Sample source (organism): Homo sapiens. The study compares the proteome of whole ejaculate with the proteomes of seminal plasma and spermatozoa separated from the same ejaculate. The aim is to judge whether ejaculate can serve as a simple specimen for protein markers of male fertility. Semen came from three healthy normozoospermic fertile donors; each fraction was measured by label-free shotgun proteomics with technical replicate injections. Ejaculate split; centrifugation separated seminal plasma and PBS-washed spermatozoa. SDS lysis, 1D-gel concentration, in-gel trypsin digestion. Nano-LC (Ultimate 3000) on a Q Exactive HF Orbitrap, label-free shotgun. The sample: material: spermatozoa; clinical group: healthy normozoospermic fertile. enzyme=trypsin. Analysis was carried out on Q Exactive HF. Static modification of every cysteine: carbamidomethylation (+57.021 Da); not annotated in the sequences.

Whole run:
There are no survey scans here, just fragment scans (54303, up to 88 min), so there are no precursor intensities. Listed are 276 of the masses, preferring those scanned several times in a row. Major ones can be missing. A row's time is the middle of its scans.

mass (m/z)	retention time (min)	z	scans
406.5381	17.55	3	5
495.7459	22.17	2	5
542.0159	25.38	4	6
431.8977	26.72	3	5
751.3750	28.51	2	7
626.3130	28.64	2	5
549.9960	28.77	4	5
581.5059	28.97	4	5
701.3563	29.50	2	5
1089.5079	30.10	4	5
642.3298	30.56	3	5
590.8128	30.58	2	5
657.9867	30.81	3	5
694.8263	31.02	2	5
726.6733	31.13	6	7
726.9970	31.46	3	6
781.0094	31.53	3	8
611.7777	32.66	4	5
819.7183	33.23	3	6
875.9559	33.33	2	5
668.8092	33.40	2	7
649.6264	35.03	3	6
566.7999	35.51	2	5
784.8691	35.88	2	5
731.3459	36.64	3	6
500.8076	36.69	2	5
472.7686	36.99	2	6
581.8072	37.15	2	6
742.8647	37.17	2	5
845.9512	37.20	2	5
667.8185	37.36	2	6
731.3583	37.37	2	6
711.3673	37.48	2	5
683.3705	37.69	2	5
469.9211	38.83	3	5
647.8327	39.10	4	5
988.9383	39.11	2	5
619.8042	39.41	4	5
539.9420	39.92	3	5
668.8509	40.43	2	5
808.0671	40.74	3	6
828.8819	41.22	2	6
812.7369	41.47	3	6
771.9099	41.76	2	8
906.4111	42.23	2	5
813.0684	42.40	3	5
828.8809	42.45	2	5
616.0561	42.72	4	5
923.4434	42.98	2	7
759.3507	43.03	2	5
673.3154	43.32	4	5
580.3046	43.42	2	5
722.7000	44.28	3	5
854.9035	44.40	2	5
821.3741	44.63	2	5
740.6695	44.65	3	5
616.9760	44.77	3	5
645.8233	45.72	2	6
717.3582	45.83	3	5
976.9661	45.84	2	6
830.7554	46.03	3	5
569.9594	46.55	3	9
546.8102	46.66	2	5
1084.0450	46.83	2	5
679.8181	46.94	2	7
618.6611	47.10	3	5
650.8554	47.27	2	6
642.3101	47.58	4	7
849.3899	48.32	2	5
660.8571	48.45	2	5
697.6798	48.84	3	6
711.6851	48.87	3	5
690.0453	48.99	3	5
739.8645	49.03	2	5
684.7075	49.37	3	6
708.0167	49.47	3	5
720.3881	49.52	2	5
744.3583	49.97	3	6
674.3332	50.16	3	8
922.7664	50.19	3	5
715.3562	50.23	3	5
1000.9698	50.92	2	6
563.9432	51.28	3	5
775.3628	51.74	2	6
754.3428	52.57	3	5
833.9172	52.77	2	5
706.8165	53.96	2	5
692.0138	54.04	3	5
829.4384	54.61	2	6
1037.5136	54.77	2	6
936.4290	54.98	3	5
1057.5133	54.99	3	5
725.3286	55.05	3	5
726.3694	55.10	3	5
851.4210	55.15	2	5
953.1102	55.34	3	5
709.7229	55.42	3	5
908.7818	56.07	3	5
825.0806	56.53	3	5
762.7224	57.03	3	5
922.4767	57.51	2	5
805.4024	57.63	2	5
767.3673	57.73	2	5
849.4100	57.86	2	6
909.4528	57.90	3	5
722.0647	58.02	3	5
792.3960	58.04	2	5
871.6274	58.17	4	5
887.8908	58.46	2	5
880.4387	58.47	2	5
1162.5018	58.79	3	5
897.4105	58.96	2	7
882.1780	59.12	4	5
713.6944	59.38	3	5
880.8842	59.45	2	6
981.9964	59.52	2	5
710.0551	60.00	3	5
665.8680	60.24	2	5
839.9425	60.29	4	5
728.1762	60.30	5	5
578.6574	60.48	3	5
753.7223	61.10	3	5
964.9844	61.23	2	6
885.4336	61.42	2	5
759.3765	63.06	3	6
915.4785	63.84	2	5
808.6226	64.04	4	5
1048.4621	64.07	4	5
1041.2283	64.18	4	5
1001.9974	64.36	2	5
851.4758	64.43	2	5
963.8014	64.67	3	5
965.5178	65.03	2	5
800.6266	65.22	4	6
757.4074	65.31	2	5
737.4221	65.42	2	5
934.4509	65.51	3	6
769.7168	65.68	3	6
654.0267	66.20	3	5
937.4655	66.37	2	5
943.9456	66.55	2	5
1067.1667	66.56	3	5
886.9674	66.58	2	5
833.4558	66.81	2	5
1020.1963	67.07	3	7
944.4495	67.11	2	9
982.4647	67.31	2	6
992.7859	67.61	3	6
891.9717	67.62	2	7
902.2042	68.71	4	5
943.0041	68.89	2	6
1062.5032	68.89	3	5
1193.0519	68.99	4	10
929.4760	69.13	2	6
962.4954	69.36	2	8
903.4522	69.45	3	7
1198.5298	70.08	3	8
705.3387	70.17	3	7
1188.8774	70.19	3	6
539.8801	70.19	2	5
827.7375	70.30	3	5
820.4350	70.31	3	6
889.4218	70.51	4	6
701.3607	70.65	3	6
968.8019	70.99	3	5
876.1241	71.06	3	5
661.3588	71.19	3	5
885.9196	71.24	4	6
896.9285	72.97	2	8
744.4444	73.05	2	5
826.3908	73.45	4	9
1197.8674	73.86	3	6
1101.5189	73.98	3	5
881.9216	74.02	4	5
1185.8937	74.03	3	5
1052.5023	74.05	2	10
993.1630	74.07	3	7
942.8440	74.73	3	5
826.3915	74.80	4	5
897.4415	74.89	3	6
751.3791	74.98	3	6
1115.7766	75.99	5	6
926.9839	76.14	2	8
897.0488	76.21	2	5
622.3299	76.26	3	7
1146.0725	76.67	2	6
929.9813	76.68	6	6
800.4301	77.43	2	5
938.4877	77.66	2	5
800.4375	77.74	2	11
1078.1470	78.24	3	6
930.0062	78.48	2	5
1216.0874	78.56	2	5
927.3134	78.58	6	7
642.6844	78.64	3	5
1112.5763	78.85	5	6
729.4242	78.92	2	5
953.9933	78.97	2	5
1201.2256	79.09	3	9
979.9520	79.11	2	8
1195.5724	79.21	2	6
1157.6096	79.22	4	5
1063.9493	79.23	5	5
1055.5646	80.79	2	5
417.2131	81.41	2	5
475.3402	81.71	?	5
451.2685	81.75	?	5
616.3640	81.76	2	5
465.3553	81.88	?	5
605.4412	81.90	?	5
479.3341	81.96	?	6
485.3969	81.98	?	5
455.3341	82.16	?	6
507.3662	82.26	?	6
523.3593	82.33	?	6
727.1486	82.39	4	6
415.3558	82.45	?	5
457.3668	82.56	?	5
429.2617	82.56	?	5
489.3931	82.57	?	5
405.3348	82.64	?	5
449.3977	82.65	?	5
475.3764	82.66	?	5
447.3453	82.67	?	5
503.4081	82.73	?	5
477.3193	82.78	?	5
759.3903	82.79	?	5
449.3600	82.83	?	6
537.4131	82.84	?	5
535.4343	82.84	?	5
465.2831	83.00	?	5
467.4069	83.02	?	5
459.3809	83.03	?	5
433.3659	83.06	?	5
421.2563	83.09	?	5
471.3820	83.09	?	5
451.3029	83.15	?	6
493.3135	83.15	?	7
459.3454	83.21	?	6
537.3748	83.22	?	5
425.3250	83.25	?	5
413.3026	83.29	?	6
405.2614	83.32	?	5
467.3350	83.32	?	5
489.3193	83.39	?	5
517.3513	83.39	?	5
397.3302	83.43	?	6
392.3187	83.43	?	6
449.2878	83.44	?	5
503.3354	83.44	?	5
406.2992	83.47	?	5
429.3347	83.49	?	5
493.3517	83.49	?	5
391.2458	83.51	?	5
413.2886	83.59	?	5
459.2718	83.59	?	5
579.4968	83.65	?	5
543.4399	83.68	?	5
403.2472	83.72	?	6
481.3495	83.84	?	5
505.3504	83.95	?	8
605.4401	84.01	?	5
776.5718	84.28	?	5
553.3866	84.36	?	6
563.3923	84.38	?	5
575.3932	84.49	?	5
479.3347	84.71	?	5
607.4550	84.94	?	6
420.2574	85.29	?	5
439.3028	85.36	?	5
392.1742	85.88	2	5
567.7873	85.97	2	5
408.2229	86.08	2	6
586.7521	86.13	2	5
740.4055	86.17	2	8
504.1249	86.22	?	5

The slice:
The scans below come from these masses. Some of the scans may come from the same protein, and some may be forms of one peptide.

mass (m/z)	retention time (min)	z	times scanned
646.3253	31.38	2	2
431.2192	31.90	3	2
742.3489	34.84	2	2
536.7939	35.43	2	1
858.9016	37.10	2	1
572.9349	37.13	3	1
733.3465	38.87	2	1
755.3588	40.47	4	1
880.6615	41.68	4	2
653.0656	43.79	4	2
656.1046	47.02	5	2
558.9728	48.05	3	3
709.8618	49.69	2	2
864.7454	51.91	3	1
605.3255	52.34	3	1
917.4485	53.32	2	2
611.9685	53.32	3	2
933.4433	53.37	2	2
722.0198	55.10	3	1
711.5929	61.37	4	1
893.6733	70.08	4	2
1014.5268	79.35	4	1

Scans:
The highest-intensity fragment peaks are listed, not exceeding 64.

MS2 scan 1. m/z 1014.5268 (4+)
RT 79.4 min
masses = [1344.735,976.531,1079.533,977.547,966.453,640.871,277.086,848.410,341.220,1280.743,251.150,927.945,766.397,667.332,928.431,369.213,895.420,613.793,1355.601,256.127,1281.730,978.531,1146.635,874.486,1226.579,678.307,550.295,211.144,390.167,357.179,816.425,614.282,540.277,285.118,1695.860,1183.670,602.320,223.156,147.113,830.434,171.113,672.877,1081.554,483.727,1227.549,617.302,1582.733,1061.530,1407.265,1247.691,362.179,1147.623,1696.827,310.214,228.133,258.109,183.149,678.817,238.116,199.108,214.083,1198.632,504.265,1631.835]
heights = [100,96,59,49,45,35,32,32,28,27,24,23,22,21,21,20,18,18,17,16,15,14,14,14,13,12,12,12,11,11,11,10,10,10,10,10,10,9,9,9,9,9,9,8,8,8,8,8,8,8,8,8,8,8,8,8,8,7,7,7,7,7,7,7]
Call: no peptide assigned
Several fragments fit a peptide of similar m/z: HLEGLSEEAIM[+15.9949]ELNLPTGIPIVYELDK, charge 3, m/z 1013.86; its peaks: y1 147.11, b2 251.15, y4 504.27, b5 550.30, y5 667.33, y6 766.40, b8 895.42, b9 966.45, y8 976.53, b10 1079.53, y10 1146.64, b11 1226.58, y11 1247.69, y12 1344.74, b14 1582.73

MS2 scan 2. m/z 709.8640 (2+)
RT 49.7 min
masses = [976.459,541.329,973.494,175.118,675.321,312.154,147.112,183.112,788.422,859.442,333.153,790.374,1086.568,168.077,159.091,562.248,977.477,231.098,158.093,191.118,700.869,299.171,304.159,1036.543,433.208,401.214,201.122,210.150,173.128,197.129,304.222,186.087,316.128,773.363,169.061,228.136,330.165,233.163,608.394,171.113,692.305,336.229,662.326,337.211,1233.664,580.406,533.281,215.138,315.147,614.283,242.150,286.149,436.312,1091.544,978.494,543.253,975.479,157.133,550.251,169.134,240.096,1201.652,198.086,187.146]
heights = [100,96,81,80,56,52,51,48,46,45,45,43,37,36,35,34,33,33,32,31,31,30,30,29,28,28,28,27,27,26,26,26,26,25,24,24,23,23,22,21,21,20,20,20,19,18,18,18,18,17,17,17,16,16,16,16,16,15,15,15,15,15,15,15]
Call: QGFINAIIEEER, 99%
Source protein: Meiosis-specific nuclear structural protein 1 (MNS1, Q8NEH6)
Annotation:
y1: 175.12
y2: 304.16
y3: 433.21
y4: 562.25
y5: 675.32
y6: 788.42
y7: 859.44
y8: 973.49
y9: 1086.57
y10: 1233.66
b2: 186.09
b3: 333.15
y2-18: 286.15
b2-18: 168.08
b2-17: 169.06
b3-18: 315.15
b3-17: 316.13
b5-17: 543.25
b6-17: 614.28
a2: 158.09
precursor-18^2: 700.87
internal INA: 299.17
Probable second peptide in the scan: VTEIWQEVMQR, charge 2, m/z 709.86; its peaks: b2 201.12, b3 330.17, y4 533.28, y5 662.33, y7 976.46

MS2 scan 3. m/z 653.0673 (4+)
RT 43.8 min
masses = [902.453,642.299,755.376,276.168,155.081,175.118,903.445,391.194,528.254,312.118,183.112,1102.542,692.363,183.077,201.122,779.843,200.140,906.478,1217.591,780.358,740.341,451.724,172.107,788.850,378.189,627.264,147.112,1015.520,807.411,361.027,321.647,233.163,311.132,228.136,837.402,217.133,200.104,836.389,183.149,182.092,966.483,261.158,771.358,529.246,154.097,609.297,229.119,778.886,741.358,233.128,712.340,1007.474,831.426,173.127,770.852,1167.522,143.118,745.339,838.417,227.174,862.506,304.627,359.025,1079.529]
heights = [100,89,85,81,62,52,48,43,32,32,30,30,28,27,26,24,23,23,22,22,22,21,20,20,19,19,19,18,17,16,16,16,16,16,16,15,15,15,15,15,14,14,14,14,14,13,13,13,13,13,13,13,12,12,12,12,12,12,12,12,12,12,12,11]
Call: QAEVCGIHTGPLEDSLFLNHSER, 99%
Source protein: Sperm-associated microtubule inner protein 10 (SPMIP10, Q6ZNM6)
Annotation:
y1: 175.12
y3: 391.19
y4: 528.25
y5: 642.30
y5^2: 321.65
y6: 755.38
y6^2: 378.19
y7: 902.45
y7^2: 451.72
y8: 1015.52
y9: 1102.54
y10: 1217.59
y10^2: 609.30
y13^2: 778.89
y14^2: 807.41
b2: 200.10
b2-18: 182.09
b2-17: 183.08
b3-18: 311.13
b3-17: 312.12
b6-18: 627.26
b7-18: 740.34
b14-18^2: 745.34
b15-18^2: 788.85
a2: 172.11
internal GP: 155.08
internal SL-28: 173.13
internal SL-18: 183.11
internal SL: 201.12
internal EV: 229.12
internal LF-28: 233.16
internal LF: 261.16

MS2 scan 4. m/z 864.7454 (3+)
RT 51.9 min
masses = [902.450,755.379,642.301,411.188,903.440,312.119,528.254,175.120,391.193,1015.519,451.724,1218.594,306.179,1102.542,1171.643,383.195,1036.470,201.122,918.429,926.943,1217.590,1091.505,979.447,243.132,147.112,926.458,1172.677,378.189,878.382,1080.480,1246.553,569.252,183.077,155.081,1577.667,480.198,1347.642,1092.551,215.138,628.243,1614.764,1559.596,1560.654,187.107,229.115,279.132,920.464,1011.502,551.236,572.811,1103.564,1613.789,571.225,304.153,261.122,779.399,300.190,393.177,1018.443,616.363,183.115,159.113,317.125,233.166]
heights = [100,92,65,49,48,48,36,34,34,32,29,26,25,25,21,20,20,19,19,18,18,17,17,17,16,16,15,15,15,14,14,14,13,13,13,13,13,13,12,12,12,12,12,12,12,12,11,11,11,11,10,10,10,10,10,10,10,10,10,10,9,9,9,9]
Compared with scan 3, this peptide measures about 17.03 Da lighter. Recurring here: scan 3's y4, y5, y6, y6^2, y7, y7^2, y8 and y10. Moved by the same mass: scan 3's b2 to 183.08.
Call: [-17.0265]-QAEVCGIHTGPLEDSLFLNHSER, 99%
Source protein: Sperm-associated microtubule inner protein 10 (SPMIP10, Q6ZNM6)
Annotation:
y1: 175.12
y3: 391.19
y4: 528.25
y5: 642.30
y6: 755.38
y6^2: 378.19
y7: 902.45
y7^2: 451.72
y8: 1015.52
y10: 1217.59
y14: 1613.79
y16^2: 926.46
y18^2: 1011.50
y19^2: 1091.51
b2: 183.08
b3: 312.12
b4: 411.19
b5: 571.23
b6: 628.24
b8: 878.38
b9: 979.45
b10: 1036.47
b15: 1577.67
b4-18: 393.18
b10-18: 1018.44
b15-17: 1560.65
a2: 155.08
a4: 383.20
internal SL-18: 183.12
internal SL: 201.12
internal LE-28: 215.14
internal LE: 243.13
internal VCG: 317.13
y10 isotope: 1218.59

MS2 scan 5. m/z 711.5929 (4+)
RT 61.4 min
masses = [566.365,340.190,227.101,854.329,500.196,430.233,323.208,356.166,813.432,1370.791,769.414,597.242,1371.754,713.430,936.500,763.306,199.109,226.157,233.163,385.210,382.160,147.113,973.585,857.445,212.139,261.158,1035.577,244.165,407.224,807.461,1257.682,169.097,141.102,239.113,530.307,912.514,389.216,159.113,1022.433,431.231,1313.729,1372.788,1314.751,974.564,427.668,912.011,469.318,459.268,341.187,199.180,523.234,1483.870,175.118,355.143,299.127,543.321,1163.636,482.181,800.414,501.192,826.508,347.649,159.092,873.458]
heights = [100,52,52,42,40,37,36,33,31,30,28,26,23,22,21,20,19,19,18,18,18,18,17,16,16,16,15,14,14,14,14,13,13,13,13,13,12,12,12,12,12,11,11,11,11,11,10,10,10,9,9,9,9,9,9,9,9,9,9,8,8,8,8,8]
Call: TPHCFLTDQGAAQFAAAMGVPEIPGEK, 60%
Source protein: Isoaspartyl peptidase/L-asparaginase (ASRGL1, Q7L266), if the peptide is right
Annotation:
y1: 147.11
y4: 430.23
y5: 543.32
y7: 769.41
y7^2: 385.21
b2: 199.11
Probable second peptide in the scan: THTCPPCPAPELLGGPSVFLFPPKPK, charge 4, m/z 711.87; its peaks: b2 239.11, y2 244.17, y4 469.32, b4 500.20, b7 854.33, y13 1370.79, y14 1483.87

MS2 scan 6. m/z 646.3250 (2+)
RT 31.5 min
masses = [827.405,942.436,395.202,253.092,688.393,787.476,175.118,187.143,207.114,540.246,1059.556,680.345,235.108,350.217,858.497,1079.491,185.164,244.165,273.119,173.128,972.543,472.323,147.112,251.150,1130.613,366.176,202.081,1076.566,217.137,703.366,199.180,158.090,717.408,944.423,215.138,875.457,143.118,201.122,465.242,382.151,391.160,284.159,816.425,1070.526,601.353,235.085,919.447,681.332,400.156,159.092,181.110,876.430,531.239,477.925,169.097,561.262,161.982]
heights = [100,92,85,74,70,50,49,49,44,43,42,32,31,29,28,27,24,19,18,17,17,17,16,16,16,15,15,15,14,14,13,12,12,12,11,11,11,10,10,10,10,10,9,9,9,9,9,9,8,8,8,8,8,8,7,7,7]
Call: VLHDFGLDGYR, 99%
Source protein: Sperm acrosome membrane-associated protein 3 (SPACA3, Q8IXA5)
Annotation:
y1: 175.12
y3: 395.20
y6: 680.35
y7: 827.41
y8: 942.44
y9: 1079.49
y9^2: 540.25
b3: 350.22
b4: 465.24
y1-17: 158.09
y9-18^2: 531.24
a2: 185.16
internal LHD: 366.18

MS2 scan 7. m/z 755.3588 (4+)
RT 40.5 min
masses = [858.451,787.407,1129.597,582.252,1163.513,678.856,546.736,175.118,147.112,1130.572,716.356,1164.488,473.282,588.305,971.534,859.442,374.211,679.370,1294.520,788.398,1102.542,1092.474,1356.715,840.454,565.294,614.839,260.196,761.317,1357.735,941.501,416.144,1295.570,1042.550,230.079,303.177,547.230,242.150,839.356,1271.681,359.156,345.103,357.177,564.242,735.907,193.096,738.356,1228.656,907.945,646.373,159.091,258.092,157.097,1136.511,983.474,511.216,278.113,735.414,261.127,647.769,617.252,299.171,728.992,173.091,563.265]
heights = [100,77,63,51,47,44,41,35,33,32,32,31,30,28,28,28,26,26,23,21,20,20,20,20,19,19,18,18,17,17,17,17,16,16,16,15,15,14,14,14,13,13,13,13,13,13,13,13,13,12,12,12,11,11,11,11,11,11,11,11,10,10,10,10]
Call: VGDSPCLGAGGYADNDIGAVSTTGHGESILK, 90%
Source protein: Isoaspartyl peptidase/L-asparaginase (ASRGL1, Q7L266)
Annotation:
y1: 147.11
y2: 260.20
y6: 646.37
y8: 840.45
y9: 941.50
y10: 1042.55
y11^2: 565.29
y12: 1228.66
y14: 1356.72
y14^2: 678.86
b2: 157.10
b4: 359.16
internal LGA: 242.15
internal GGY: 278.11
internal LGAG: 299.17
internal DND: 345.10
internal DIGA: 357.18
Probable second peptide in the scan: ADRDESSPYAAMLAAQDVAQR, charge 3, m/z 755.69; its peaks: y1 175.12, y2 303.18, y3 374.21, y4 473.28, y5 588.31, y7 787.41

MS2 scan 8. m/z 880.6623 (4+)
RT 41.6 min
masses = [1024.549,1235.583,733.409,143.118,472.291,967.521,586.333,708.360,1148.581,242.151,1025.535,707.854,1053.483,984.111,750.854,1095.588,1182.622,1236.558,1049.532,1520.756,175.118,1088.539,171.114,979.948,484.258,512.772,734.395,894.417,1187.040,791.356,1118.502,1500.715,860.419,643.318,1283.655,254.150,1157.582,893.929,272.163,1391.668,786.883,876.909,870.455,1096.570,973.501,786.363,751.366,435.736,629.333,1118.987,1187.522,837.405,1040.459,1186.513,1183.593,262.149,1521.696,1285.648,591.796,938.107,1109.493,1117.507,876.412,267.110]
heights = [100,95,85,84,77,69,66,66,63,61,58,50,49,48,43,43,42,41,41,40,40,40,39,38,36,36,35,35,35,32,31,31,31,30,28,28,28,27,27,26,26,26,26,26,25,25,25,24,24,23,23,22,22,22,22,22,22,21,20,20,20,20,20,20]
Call: GLTEGLHGFHVHEFGDNTAGCTSAGPHFNPLSR, 99%
Source protein: Superoxide dismutase [Cu-Zn] (SOD1, P00441)
Annotation:
y1: 175.12
y2: 262.15
y4: 472.29
y5: 586.33
y6: 733.41
y7: 870.46
y7^2: 435.74
y8: 967.52
y8^2: 484.26
y9: 1024.55
y9^2: 512.77
y10: 1095.59
y11: 1182.62
y11^2: 591.80
y12: 1283.66
y14: 1500.72
y14^2: 750.85
y15^2: 786.36
y17^2: 893.93
y19^2: 979.95
y20^2: 1053.48
y22^2: 1186.51
y22^3: 791.36
y26^3: 938.11
b2: 171.11
b3: 272.16
b7: 708.36
b10: 1049.53
b11: 1148.58
b12: 1285.65
b12^2: 643.32
b13^2: 707.85
b21^2: 1118.99
y21-17^2: 1109.49
b3-18: 254.15
a2: 143.12
precursor-17^4: 876.41
internal HE: 267.11

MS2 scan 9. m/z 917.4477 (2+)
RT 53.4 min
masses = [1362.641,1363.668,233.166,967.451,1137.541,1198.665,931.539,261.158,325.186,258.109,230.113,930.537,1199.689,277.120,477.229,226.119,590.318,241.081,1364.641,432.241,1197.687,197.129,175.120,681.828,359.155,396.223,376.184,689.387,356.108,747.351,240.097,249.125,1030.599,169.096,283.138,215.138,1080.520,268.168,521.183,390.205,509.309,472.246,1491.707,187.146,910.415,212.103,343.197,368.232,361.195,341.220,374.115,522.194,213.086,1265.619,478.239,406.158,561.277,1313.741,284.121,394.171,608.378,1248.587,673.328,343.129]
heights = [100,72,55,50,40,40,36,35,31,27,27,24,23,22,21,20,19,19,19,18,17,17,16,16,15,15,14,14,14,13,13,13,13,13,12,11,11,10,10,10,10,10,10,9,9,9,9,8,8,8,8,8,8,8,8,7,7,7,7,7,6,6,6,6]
Call: ITQEPQGLGYWEAWR, 99%
Source protein: Sperm acrosome membrane-associated protein 3 (SPACA3, Q8IXA5)
Annotation:
y1: 175.12
y2: 361.20
y3: 432.24
y4: 561.28
y5: 747.35
y6: 910.42
y7: 967.45
y8: 1080.52
y9: 1137.54
y10: 1265.62
y11: 1362.64
y11^2: 681.83
y12: 1491.71
b2: 215.14
b3: 343.20
b4: 472.25
y10-17: 1248.59
y11-17^2: 673.33
b2-18: 197.13
b3-18: 325.19
a2: 187.15
internal PQG: 283.14
internal TQE: 359.16
internal PQGL: 396.22

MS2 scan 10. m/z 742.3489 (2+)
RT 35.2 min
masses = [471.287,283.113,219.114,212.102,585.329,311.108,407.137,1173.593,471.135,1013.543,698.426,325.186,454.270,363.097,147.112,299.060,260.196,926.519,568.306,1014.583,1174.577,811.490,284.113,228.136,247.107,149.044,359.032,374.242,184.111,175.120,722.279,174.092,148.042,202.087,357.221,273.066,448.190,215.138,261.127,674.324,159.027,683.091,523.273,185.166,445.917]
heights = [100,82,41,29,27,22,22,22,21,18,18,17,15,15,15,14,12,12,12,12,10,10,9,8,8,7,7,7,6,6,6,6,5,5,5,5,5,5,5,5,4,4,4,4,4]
Call: M[+15.9949]YCSDLLNPNLK, 99%
Source protein: Sperm acrosome membrane-associated protein 3 (SPACA3, Q8IXA5)
Annotation:
y1: 147.11
y2: 260.20
y3: 374.24
y4: 471.29
y5: 585.33
y6: 698.43
y7: 811.49
y8: 926.52
y9: 1013.54
y10: 1173.59
b2: 311.11
b3: 471.14
y4-17: 454.27
y5-17: 568.31
b2-64: 247.11
b3-64: 407.14
b6-64: 722.28
a2: 283.11
internal NP: 212.10
internal LNP: 325.19
internal CSD: 363.10

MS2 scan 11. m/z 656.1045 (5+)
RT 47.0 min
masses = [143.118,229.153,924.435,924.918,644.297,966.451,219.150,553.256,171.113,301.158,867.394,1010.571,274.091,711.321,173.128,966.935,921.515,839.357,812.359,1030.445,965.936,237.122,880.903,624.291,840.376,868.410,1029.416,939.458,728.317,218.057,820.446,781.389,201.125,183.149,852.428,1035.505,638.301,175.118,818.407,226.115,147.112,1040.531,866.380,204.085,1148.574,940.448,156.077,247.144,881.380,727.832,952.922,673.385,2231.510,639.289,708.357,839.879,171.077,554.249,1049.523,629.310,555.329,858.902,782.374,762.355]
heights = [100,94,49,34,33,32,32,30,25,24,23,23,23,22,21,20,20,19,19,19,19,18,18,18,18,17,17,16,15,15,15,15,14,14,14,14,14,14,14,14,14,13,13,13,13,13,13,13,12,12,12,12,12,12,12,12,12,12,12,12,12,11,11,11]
Relative to scan 8, the neutral mass is about 243.13 Da lighter. The peaks in common include that scan's b2, b7, b10 and b11. Moved by the same mass: that scan's y4 to 229.15 (y2 here), y12 to 1040.53 (y10 here).
Call: GLTEGLHGFHVHEFGDNTAGCTSAGPHFNPL, 90%
Source protein: Superoxide dismutase [Cu-Zn] (SOD1, P00441)
Annotation:
y2: 229.15
y7: 781.39
y8: 852.43
y9: 939.46
y10: 1040.53
y26^3: 940.45
b2: 171.11
b7: 708.36
b10: 1049.52
b11: 1148.57
b16^2: 867.39
b17^2: 924.44
b18-18^2: 965.94
b18-17^2: 966.45
b20-17^2: 1030.45
a2: 143.12
internal AGP: 226.12

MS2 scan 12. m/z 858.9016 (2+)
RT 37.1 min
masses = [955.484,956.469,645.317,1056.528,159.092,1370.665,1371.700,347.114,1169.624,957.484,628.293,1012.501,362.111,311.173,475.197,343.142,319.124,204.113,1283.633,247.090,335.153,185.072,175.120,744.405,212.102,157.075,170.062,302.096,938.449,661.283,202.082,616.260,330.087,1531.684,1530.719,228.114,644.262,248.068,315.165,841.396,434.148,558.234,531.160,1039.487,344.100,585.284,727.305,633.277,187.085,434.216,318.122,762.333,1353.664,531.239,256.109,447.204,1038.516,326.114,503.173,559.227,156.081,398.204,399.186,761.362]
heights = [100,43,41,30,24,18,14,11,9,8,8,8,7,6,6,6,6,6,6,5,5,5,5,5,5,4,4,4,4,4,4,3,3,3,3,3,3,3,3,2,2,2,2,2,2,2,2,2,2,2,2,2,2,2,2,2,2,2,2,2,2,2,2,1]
Call: WCSNLTPNVPNVCR, 99%
Source protein: Sperm acrosome membrane-associated protein 3 (SPACA3, Q8IXA5)
Annotation:
y1: 175.12
y2: 335.15
y3: 434.22
y5: 645.32
y8: 955.48
y9: 1056.53
y10: 1169.62
y11: 1283.63
y12: 1370.67
y13: 1530.72
b2: 347.11
b3: 434.15
b5: 661.28
b6: 762.33
y2-17: 318.12
y4-17: 531.24
y5-17: 628.29
y7-17: 841.40
y8-17: 938.45
y9-18: 1038.52
y9-17: 1039.49
y12-17: 1353.66
b4-17: 531.16
b5-17: 644.26
a2: 319.12
internal SN: 202.08
internal PN: 212.10
internal CS: 248.07
internal PNV: 311.17
internal SNL: 315.17
internal CSN-18: 344.10
internal CSN: 362.11
internal CSNL: 475.20
W immonium: 159.09

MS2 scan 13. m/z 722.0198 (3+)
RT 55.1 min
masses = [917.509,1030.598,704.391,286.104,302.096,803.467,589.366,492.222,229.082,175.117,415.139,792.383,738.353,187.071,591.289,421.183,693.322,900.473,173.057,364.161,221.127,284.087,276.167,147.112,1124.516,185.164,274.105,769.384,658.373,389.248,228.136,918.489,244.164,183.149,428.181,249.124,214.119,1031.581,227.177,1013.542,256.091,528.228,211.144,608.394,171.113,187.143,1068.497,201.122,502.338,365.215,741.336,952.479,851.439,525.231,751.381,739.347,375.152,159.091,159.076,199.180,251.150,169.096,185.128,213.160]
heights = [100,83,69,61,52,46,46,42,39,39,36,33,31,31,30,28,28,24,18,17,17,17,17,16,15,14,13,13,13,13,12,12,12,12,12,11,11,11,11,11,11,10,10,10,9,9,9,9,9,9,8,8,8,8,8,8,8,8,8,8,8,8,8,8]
Call: PGGSEPPAVFTGDTLFVAGCGK, 99%
Source protein: Hydroxyacylglutathione hydrolase, mitochondrial (HAGH, Q16775)
Annotation:
y1: 147.11
y3: 364.16
y4: 421.18
y5: 492.22
y6: 591.29
y7: 738.35
y8: 851.44
y9: 952.48
y11: 1124.52
b5: 428.18
b6: 525.23
b8: 693.32
b9: 792.38

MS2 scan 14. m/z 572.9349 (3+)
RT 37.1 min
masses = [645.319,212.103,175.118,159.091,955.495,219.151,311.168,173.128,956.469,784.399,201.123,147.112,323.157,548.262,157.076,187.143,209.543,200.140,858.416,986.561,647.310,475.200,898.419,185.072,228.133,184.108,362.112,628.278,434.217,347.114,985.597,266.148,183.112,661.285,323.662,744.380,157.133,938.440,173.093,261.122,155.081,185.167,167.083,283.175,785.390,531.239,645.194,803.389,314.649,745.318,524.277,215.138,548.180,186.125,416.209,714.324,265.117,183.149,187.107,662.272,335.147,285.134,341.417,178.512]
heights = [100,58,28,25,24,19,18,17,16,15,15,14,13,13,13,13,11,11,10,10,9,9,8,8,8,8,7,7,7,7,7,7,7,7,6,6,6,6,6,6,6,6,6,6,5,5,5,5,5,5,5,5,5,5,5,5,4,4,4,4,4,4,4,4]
Same neutral mass as scan 12, in a different charge state and at about the same time. Shared peaks include that scan's b2, b5, y1, y2, y3, y5 and y8.
Call: WCSNLTPNVPNVCR, 99%
Source protein: Sperm acrosome membrane-associated protein 3 (SPACA3, Q8IXA5)
Annotation:
y1: 175.12
y2: 335.15
y3: 434.22
y4: 548.26
y5: 645.32
y5^2: 323.16
y6: 744.38
y7: 858.42
y8: 955.50
b2: 347.11
b5: 661.29
y3-18: 416.21
y4-17: 531.24
y5-17: 628.28
y5-17^2: 314.65
y8-17: 938.44
internal PNV: 311.17
internal CSN: 362.11
W immonium: 159.09

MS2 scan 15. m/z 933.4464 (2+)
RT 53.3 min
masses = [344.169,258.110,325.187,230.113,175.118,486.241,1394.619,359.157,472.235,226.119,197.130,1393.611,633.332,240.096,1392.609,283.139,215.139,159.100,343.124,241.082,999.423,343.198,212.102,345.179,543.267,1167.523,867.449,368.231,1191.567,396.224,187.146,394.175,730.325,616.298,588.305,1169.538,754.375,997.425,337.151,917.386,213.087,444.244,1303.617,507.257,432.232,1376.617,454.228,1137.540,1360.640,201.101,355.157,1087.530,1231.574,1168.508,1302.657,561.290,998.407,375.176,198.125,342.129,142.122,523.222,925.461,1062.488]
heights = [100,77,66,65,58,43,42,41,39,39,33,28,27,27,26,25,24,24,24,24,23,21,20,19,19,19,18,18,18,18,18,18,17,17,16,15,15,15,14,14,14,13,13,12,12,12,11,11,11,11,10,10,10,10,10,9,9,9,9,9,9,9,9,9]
Relative to scan 9, the neutral mass is about 32.00 Da heavier. The peaks in common include that scan's b2, b3, b4, y1 and y3. Moved by the same mass: that scan's y9 to 1169.54, y11 to 1394.62.
Call: ITQEPQGLGYW[+31.9898]EAWR, 85%
Source protein: Sperm acrosome membrane-associated protein 3 (SPACA3, Q8IXA5)
Annotation:
y1: 175.12
y3: 432.23
y7: 999.42
y9: 1169.54
y11: 1394.62
b2: 215.14
b3: 343.20
b4: 472.24
b7: 754.38
b8: 867.45
b10: 1087.53
y2-17: 344.17
y4-18: 543.27
y11-18: 1376.62
b2-18: 197.13
b3-18: 325.19
b4-18: 454.23
a2: 187.15
a4: 444.24
internal PQG: 283.14
internal QEP-18: 337.15
internal QEP: 355.16
internal TQE: 359.16
internal PQGL: 396.22

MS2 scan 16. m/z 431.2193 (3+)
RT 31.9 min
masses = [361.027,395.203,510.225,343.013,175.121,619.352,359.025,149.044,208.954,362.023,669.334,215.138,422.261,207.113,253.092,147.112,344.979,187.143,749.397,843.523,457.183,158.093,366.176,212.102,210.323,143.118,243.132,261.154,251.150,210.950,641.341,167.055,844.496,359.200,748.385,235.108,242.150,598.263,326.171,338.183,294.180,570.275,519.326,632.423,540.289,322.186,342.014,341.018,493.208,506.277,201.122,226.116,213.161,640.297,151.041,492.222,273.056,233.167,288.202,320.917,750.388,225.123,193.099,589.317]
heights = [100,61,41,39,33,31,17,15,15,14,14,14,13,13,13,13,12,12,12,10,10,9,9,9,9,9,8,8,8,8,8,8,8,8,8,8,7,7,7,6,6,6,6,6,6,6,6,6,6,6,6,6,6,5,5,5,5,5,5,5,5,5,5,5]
Call: VLHDFGLDGYR, 99%
Source protein: Sperm acrosome membrane-associated protein 3 (SPACA3, Q8IXA5)
Annotation:
y1: 175.12
y2: 338.18
y3: 395.20
y4: 510.23
b2: 213.16
b6: 669.33
y1-17: 158.09
y4-18: 492.22
y4-17: 493.21
b6-18^2: 326.17
a6: 641.34
internal LHD: 366.18
internal HDFG: 457.18

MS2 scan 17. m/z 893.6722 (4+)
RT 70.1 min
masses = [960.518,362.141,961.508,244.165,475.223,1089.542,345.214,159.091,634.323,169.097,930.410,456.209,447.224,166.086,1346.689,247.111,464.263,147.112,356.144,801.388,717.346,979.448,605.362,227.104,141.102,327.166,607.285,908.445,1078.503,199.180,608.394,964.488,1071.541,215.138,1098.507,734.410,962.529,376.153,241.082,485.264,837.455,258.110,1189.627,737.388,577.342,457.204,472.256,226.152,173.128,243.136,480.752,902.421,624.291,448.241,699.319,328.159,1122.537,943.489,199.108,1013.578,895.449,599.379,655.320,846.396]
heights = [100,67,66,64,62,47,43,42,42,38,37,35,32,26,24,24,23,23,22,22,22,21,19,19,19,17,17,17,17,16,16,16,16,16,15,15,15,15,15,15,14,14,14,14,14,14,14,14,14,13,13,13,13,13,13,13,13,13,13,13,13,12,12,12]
Call: unassigned

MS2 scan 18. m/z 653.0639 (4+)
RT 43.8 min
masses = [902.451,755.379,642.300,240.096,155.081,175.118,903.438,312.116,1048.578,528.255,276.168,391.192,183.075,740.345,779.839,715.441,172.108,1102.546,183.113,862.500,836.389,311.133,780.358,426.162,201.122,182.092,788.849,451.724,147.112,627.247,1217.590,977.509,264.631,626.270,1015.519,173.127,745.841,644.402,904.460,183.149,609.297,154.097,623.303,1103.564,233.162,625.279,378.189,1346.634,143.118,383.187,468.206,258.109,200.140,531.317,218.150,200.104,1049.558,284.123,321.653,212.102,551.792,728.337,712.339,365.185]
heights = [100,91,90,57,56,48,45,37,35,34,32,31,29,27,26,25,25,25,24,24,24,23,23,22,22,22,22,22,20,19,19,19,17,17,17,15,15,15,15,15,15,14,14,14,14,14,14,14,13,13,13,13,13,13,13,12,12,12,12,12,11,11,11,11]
Same precursor as scan 3 and at about the same time. The peaks in common include that scan's y6, y6^2, y7, y7^2, y8, y9, y10 and y10^2.
Call: QAEVCGIHTGPLEDSLFLNHSER, 99%
Source protein: Sperm-associated microtubule inner protein 10 (SPMIP10, Q6ZNM6)
Annotation:
y1: 175.12
y3: 391.19
y4: 528.26
y4^2: 264.63
y5: 642.30
y5^2: 321.65
y6: 755.38
y6^2: 378.19
y7: 902.45
y7^2: 451.72
y8: 1015.52
y9: 1102.55
y9^2: 551.79
y10: 1217.59
y10^2: 609.30
y11: 1346.63
b2: 200.10
b20^3: 740.35
y5-17: 625.28
b2-18: 182.09
b2-17: 183.08
b3-18: 311.13
b3-17: 312.12
b6-18: 627.25
b12-18^2: 623.30
b14-17^2: 745.84
b15-18^2: 788.85
a2: 172.11
internal GP: 155.08
internal SL-28: 173.13
internal SL-18: 183.11
internal SL: 201.12

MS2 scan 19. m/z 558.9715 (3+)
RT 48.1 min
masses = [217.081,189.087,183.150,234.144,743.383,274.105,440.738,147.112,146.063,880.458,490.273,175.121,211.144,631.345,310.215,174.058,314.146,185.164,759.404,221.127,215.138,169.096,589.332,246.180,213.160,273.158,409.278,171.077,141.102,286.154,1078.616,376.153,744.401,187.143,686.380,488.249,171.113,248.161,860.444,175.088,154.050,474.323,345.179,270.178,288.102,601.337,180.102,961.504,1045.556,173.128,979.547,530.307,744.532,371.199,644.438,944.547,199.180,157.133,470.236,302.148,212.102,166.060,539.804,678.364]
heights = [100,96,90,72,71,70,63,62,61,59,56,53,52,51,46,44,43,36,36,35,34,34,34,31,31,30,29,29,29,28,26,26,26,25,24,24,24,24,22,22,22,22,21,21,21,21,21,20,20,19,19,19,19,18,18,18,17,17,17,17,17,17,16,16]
Call: [+42.0106]-MNPIVVVHGGGAGPISK, 99%
Source protein: Isoaspartyl peptidase/L-asparaginase (ASRGL1, Q7L266)
Annotation:
y1: 147.11
y2: 234.14
y8: 686.38
y10: 880.46
y10^2: 440.74
y11: 979.55
y11^2: 490.27
y12: 1078.62
y12^2: 539.80
y13^2: 589.33
b1: 174.06
b2: 288.10
y11-18: 961.50
b6-18: 678.36
a1: 146.06
internal PIV: 310.22
internal PIVV: 409.28

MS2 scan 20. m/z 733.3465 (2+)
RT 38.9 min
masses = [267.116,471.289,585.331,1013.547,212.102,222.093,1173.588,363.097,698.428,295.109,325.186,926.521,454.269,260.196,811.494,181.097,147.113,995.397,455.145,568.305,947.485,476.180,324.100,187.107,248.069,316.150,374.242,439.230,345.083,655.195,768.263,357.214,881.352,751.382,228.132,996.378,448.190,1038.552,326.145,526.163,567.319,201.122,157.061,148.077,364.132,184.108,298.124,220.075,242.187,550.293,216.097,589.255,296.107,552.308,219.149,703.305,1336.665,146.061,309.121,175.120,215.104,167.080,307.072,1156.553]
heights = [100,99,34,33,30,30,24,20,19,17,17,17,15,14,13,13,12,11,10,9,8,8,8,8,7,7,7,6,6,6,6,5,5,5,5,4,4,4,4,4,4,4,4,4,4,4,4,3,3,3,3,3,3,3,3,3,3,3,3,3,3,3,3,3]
Call: not identified

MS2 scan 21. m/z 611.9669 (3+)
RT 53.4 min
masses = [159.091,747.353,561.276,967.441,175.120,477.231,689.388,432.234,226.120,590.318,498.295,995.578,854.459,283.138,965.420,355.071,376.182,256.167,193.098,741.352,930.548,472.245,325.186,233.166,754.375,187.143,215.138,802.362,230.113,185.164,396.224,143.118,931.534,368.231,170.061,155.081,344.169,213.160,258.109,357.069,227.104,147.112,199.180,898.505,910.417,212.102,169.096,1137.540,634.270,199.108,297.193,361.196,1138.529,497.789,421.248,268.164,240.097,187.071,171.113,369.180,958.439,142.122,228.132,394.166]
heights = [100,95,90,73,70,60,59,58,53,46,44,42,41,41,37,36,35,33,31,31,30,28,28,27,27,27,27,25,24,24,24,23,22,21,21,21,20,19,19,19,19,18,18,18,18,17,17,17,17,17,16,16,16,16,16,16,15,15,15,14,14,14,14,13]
The same neutral mass as scan 9, in a different charge state and at about the same time. Shared peaks include scan 9's y1, y2, y3, y4, y5, y6, y7 and y9.
Call: ITQEPQGLGYWEAWR, 99%
Source protein: Sperm acrosome membrane-associated protein 3 (SPACA3, Q8IXA5)
Annotation:
y1: 175.12
y2: 361.20
y3: 432.23
y4: 561.28
y5: 747.35
y6: 910.42
y7: 967.44
y9: 1137.54
b2: 215.14
b4: 472.25
b7: 754.38
y2-17: 344.17
b3-18: 325.19
a2: 187.14
internal GLG: 228.13
internal PQG: 283.14
internal PQGL: 396.22
W immonium: 159.09

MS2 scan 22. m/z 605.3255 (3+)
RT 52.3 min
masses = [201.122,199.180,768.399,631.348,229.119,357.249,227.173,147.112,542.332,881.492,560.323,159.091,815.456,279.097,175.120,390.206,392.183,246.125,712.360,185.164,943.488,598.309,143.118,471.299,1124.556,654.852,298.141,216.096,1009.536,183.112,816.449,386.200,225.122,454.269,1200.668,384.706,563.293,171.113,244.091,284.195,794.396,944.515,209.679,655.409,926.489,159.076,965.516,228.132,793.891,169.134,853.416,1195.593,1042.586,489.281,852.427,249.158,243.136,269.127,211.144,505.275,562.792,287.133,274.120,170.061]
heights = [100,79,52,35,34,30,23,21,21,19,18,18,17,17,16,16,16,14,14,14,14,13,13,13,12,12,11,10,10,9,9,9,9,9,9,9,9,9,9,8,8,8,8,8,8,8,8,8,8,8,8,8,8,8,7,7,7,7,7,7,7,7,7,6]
Call: DLSAGAVSAVQCIANPIK, 90%; or LLYDLADQLHAAVGASR selected as M+1, 5%
Source protein: Isoaspartyl peptidase/L-asparaginase (ASRGL1, Q7L266)
Annotation (top candidate):
y1: 147.11
y3: 357.25
y4: 471.30
y5: 542.33
y6: 655.41
y7: 815.46
y8: 943.49
y9: 1042.59
b2: 229.12
y4-17: 454.27
y8-17: 926.49
b3-18: 298.14
a2: 201.12
internal SAG: 216.10
internal SAGA: 287.13

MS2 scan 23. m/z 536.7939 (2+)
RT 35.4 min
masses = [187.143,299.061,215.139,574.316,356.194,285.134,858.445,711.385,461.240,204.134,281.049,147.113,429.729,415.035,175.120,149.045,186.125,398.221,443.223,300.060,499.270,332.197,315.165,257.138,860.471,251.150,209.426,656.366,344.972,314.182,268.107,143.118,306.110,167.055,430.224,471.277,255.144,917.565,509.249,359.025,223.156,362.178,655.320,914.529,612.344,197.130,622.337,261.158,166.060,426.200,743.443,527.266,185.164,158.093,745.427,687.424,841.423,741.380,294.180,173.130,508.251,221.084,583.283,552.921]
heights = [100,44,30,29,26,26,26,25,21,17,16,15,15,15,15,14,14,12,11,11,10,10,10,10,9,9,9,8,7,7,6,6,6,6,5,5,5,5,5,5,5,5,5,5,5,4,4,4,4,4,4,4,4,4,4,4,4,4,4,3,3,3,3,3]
Call: TLFHIEQGK, 99%
Source protein: Isoaspartyl peptidase/L-asparaginase (ASRGL1, Q7L266)
Annotation:
y1: 147.11
y2: 204.13
y3: 332.20
y4: 461.24
y5: 574.32
y6: 711.39
y6^2: 356.19
y7: 858.45
y7^2: 429.73
b2: 215.14
b4: 499.27
b5: 612.34
b6: 741.38
y2-18: 186.13
y3-18: 314.18
y3-17: 315.17
y4-18: 443.22
y7-17: 841.42
b2-18: 197.13
a2: 187.14
internal HI-28: 223.16
internal HI: 251.15
internal FH-28: 257.14
internal LF: 261.16
internal FH: 285.13
internal LFH: 398.22
internal HIEQ: 508.25
internal FHIE: 527.27

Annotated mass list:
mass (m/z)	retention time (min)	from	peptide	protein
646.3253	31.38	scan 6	VLHDFGLDGYR	SPACA3
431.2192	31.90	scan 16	VLHDFGLDGYR	SPACA3
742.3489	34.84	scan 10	M[+15.9949]YCSDLLNPNLK	SPACA3
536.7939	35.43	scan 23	TLFHIEQGK	ASRGL1
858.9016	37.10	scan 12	WCSNLTPNVPNVCR	SPACA3
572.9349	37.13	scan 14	WCSNLTPNVPNVCR	SPACA3
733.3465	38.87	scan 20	unknown	-
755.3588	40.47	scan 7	VGDSPCLGAGGYADNDIGAVSTTGHGESILK	ASRGL1
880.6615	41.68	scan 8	GLTEGLHGFHVHEFGDNTAGCTSAGPHFNPLSR	SOD1
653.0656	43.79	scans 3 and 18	QAEVCGIHTGPLEDSLFLNHSER	SPMIP10
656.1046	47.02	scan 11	GLTEGLHGFHVHEFGDNTAGCTSAGPHFNPL	SOD1
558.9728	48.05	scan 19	[+42.0106]-MNPIVVVHGGGAGPISK	ASRGL1
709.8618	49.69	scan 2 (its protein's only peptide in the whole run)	QGFINAIIEEER	MNS1 (rests on one peptide)
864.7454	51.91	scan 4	[-17.0265]-QAEVCGIHTGPLEDSLFLNHSER	SPMIP10
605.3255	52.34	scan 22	DLSAGAVSAVQCIANPIK	ASRGL1
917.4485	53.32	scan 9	ITQEPQGLGYWEAWR	SPACA3
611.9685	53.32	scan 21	ITQEPQGLGYWEAWR	SPACA3
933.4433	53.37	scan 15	ITQEPQGLGYW[+31.9898]EAWR	SPACA3
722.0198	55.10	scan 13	PGGSEPPAVFTGDTLFVAGCGK	HAGH
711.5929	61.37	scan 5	TPHCFLTDQGAAQFAAAMGVPEIPGEK (uncertain)	ASRGL1, if the peptide is right
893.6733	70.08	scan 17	unknown	-
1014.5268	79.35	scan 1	unknown	-

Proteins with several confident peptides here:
- Scans 6, 9, 10, 12, 14, 15, 16 and 21: 4 peptides of Sperm acrosome membrane-associated protein 3 (SPACA3, Q8IXA5). These scans cover residues 98-108, 150-175 and 184-198 of its 215 residues.
- Scans 7, 19, 22 and 23: 4 peptides of Isoaspartyl peptidase/L-asparaginase (ASRGL1, Q7L266). These scans cover residues 1-17, 86-103, 197-227 and 234-242 of its 308 residues. Scan 5 may belong here too.
- Scans 8 and 11: 2 peptides of Superoxide dismutase [Cu-Zn] (SOD1, P00441). These scans cover residues 38-70 of its 154 residues.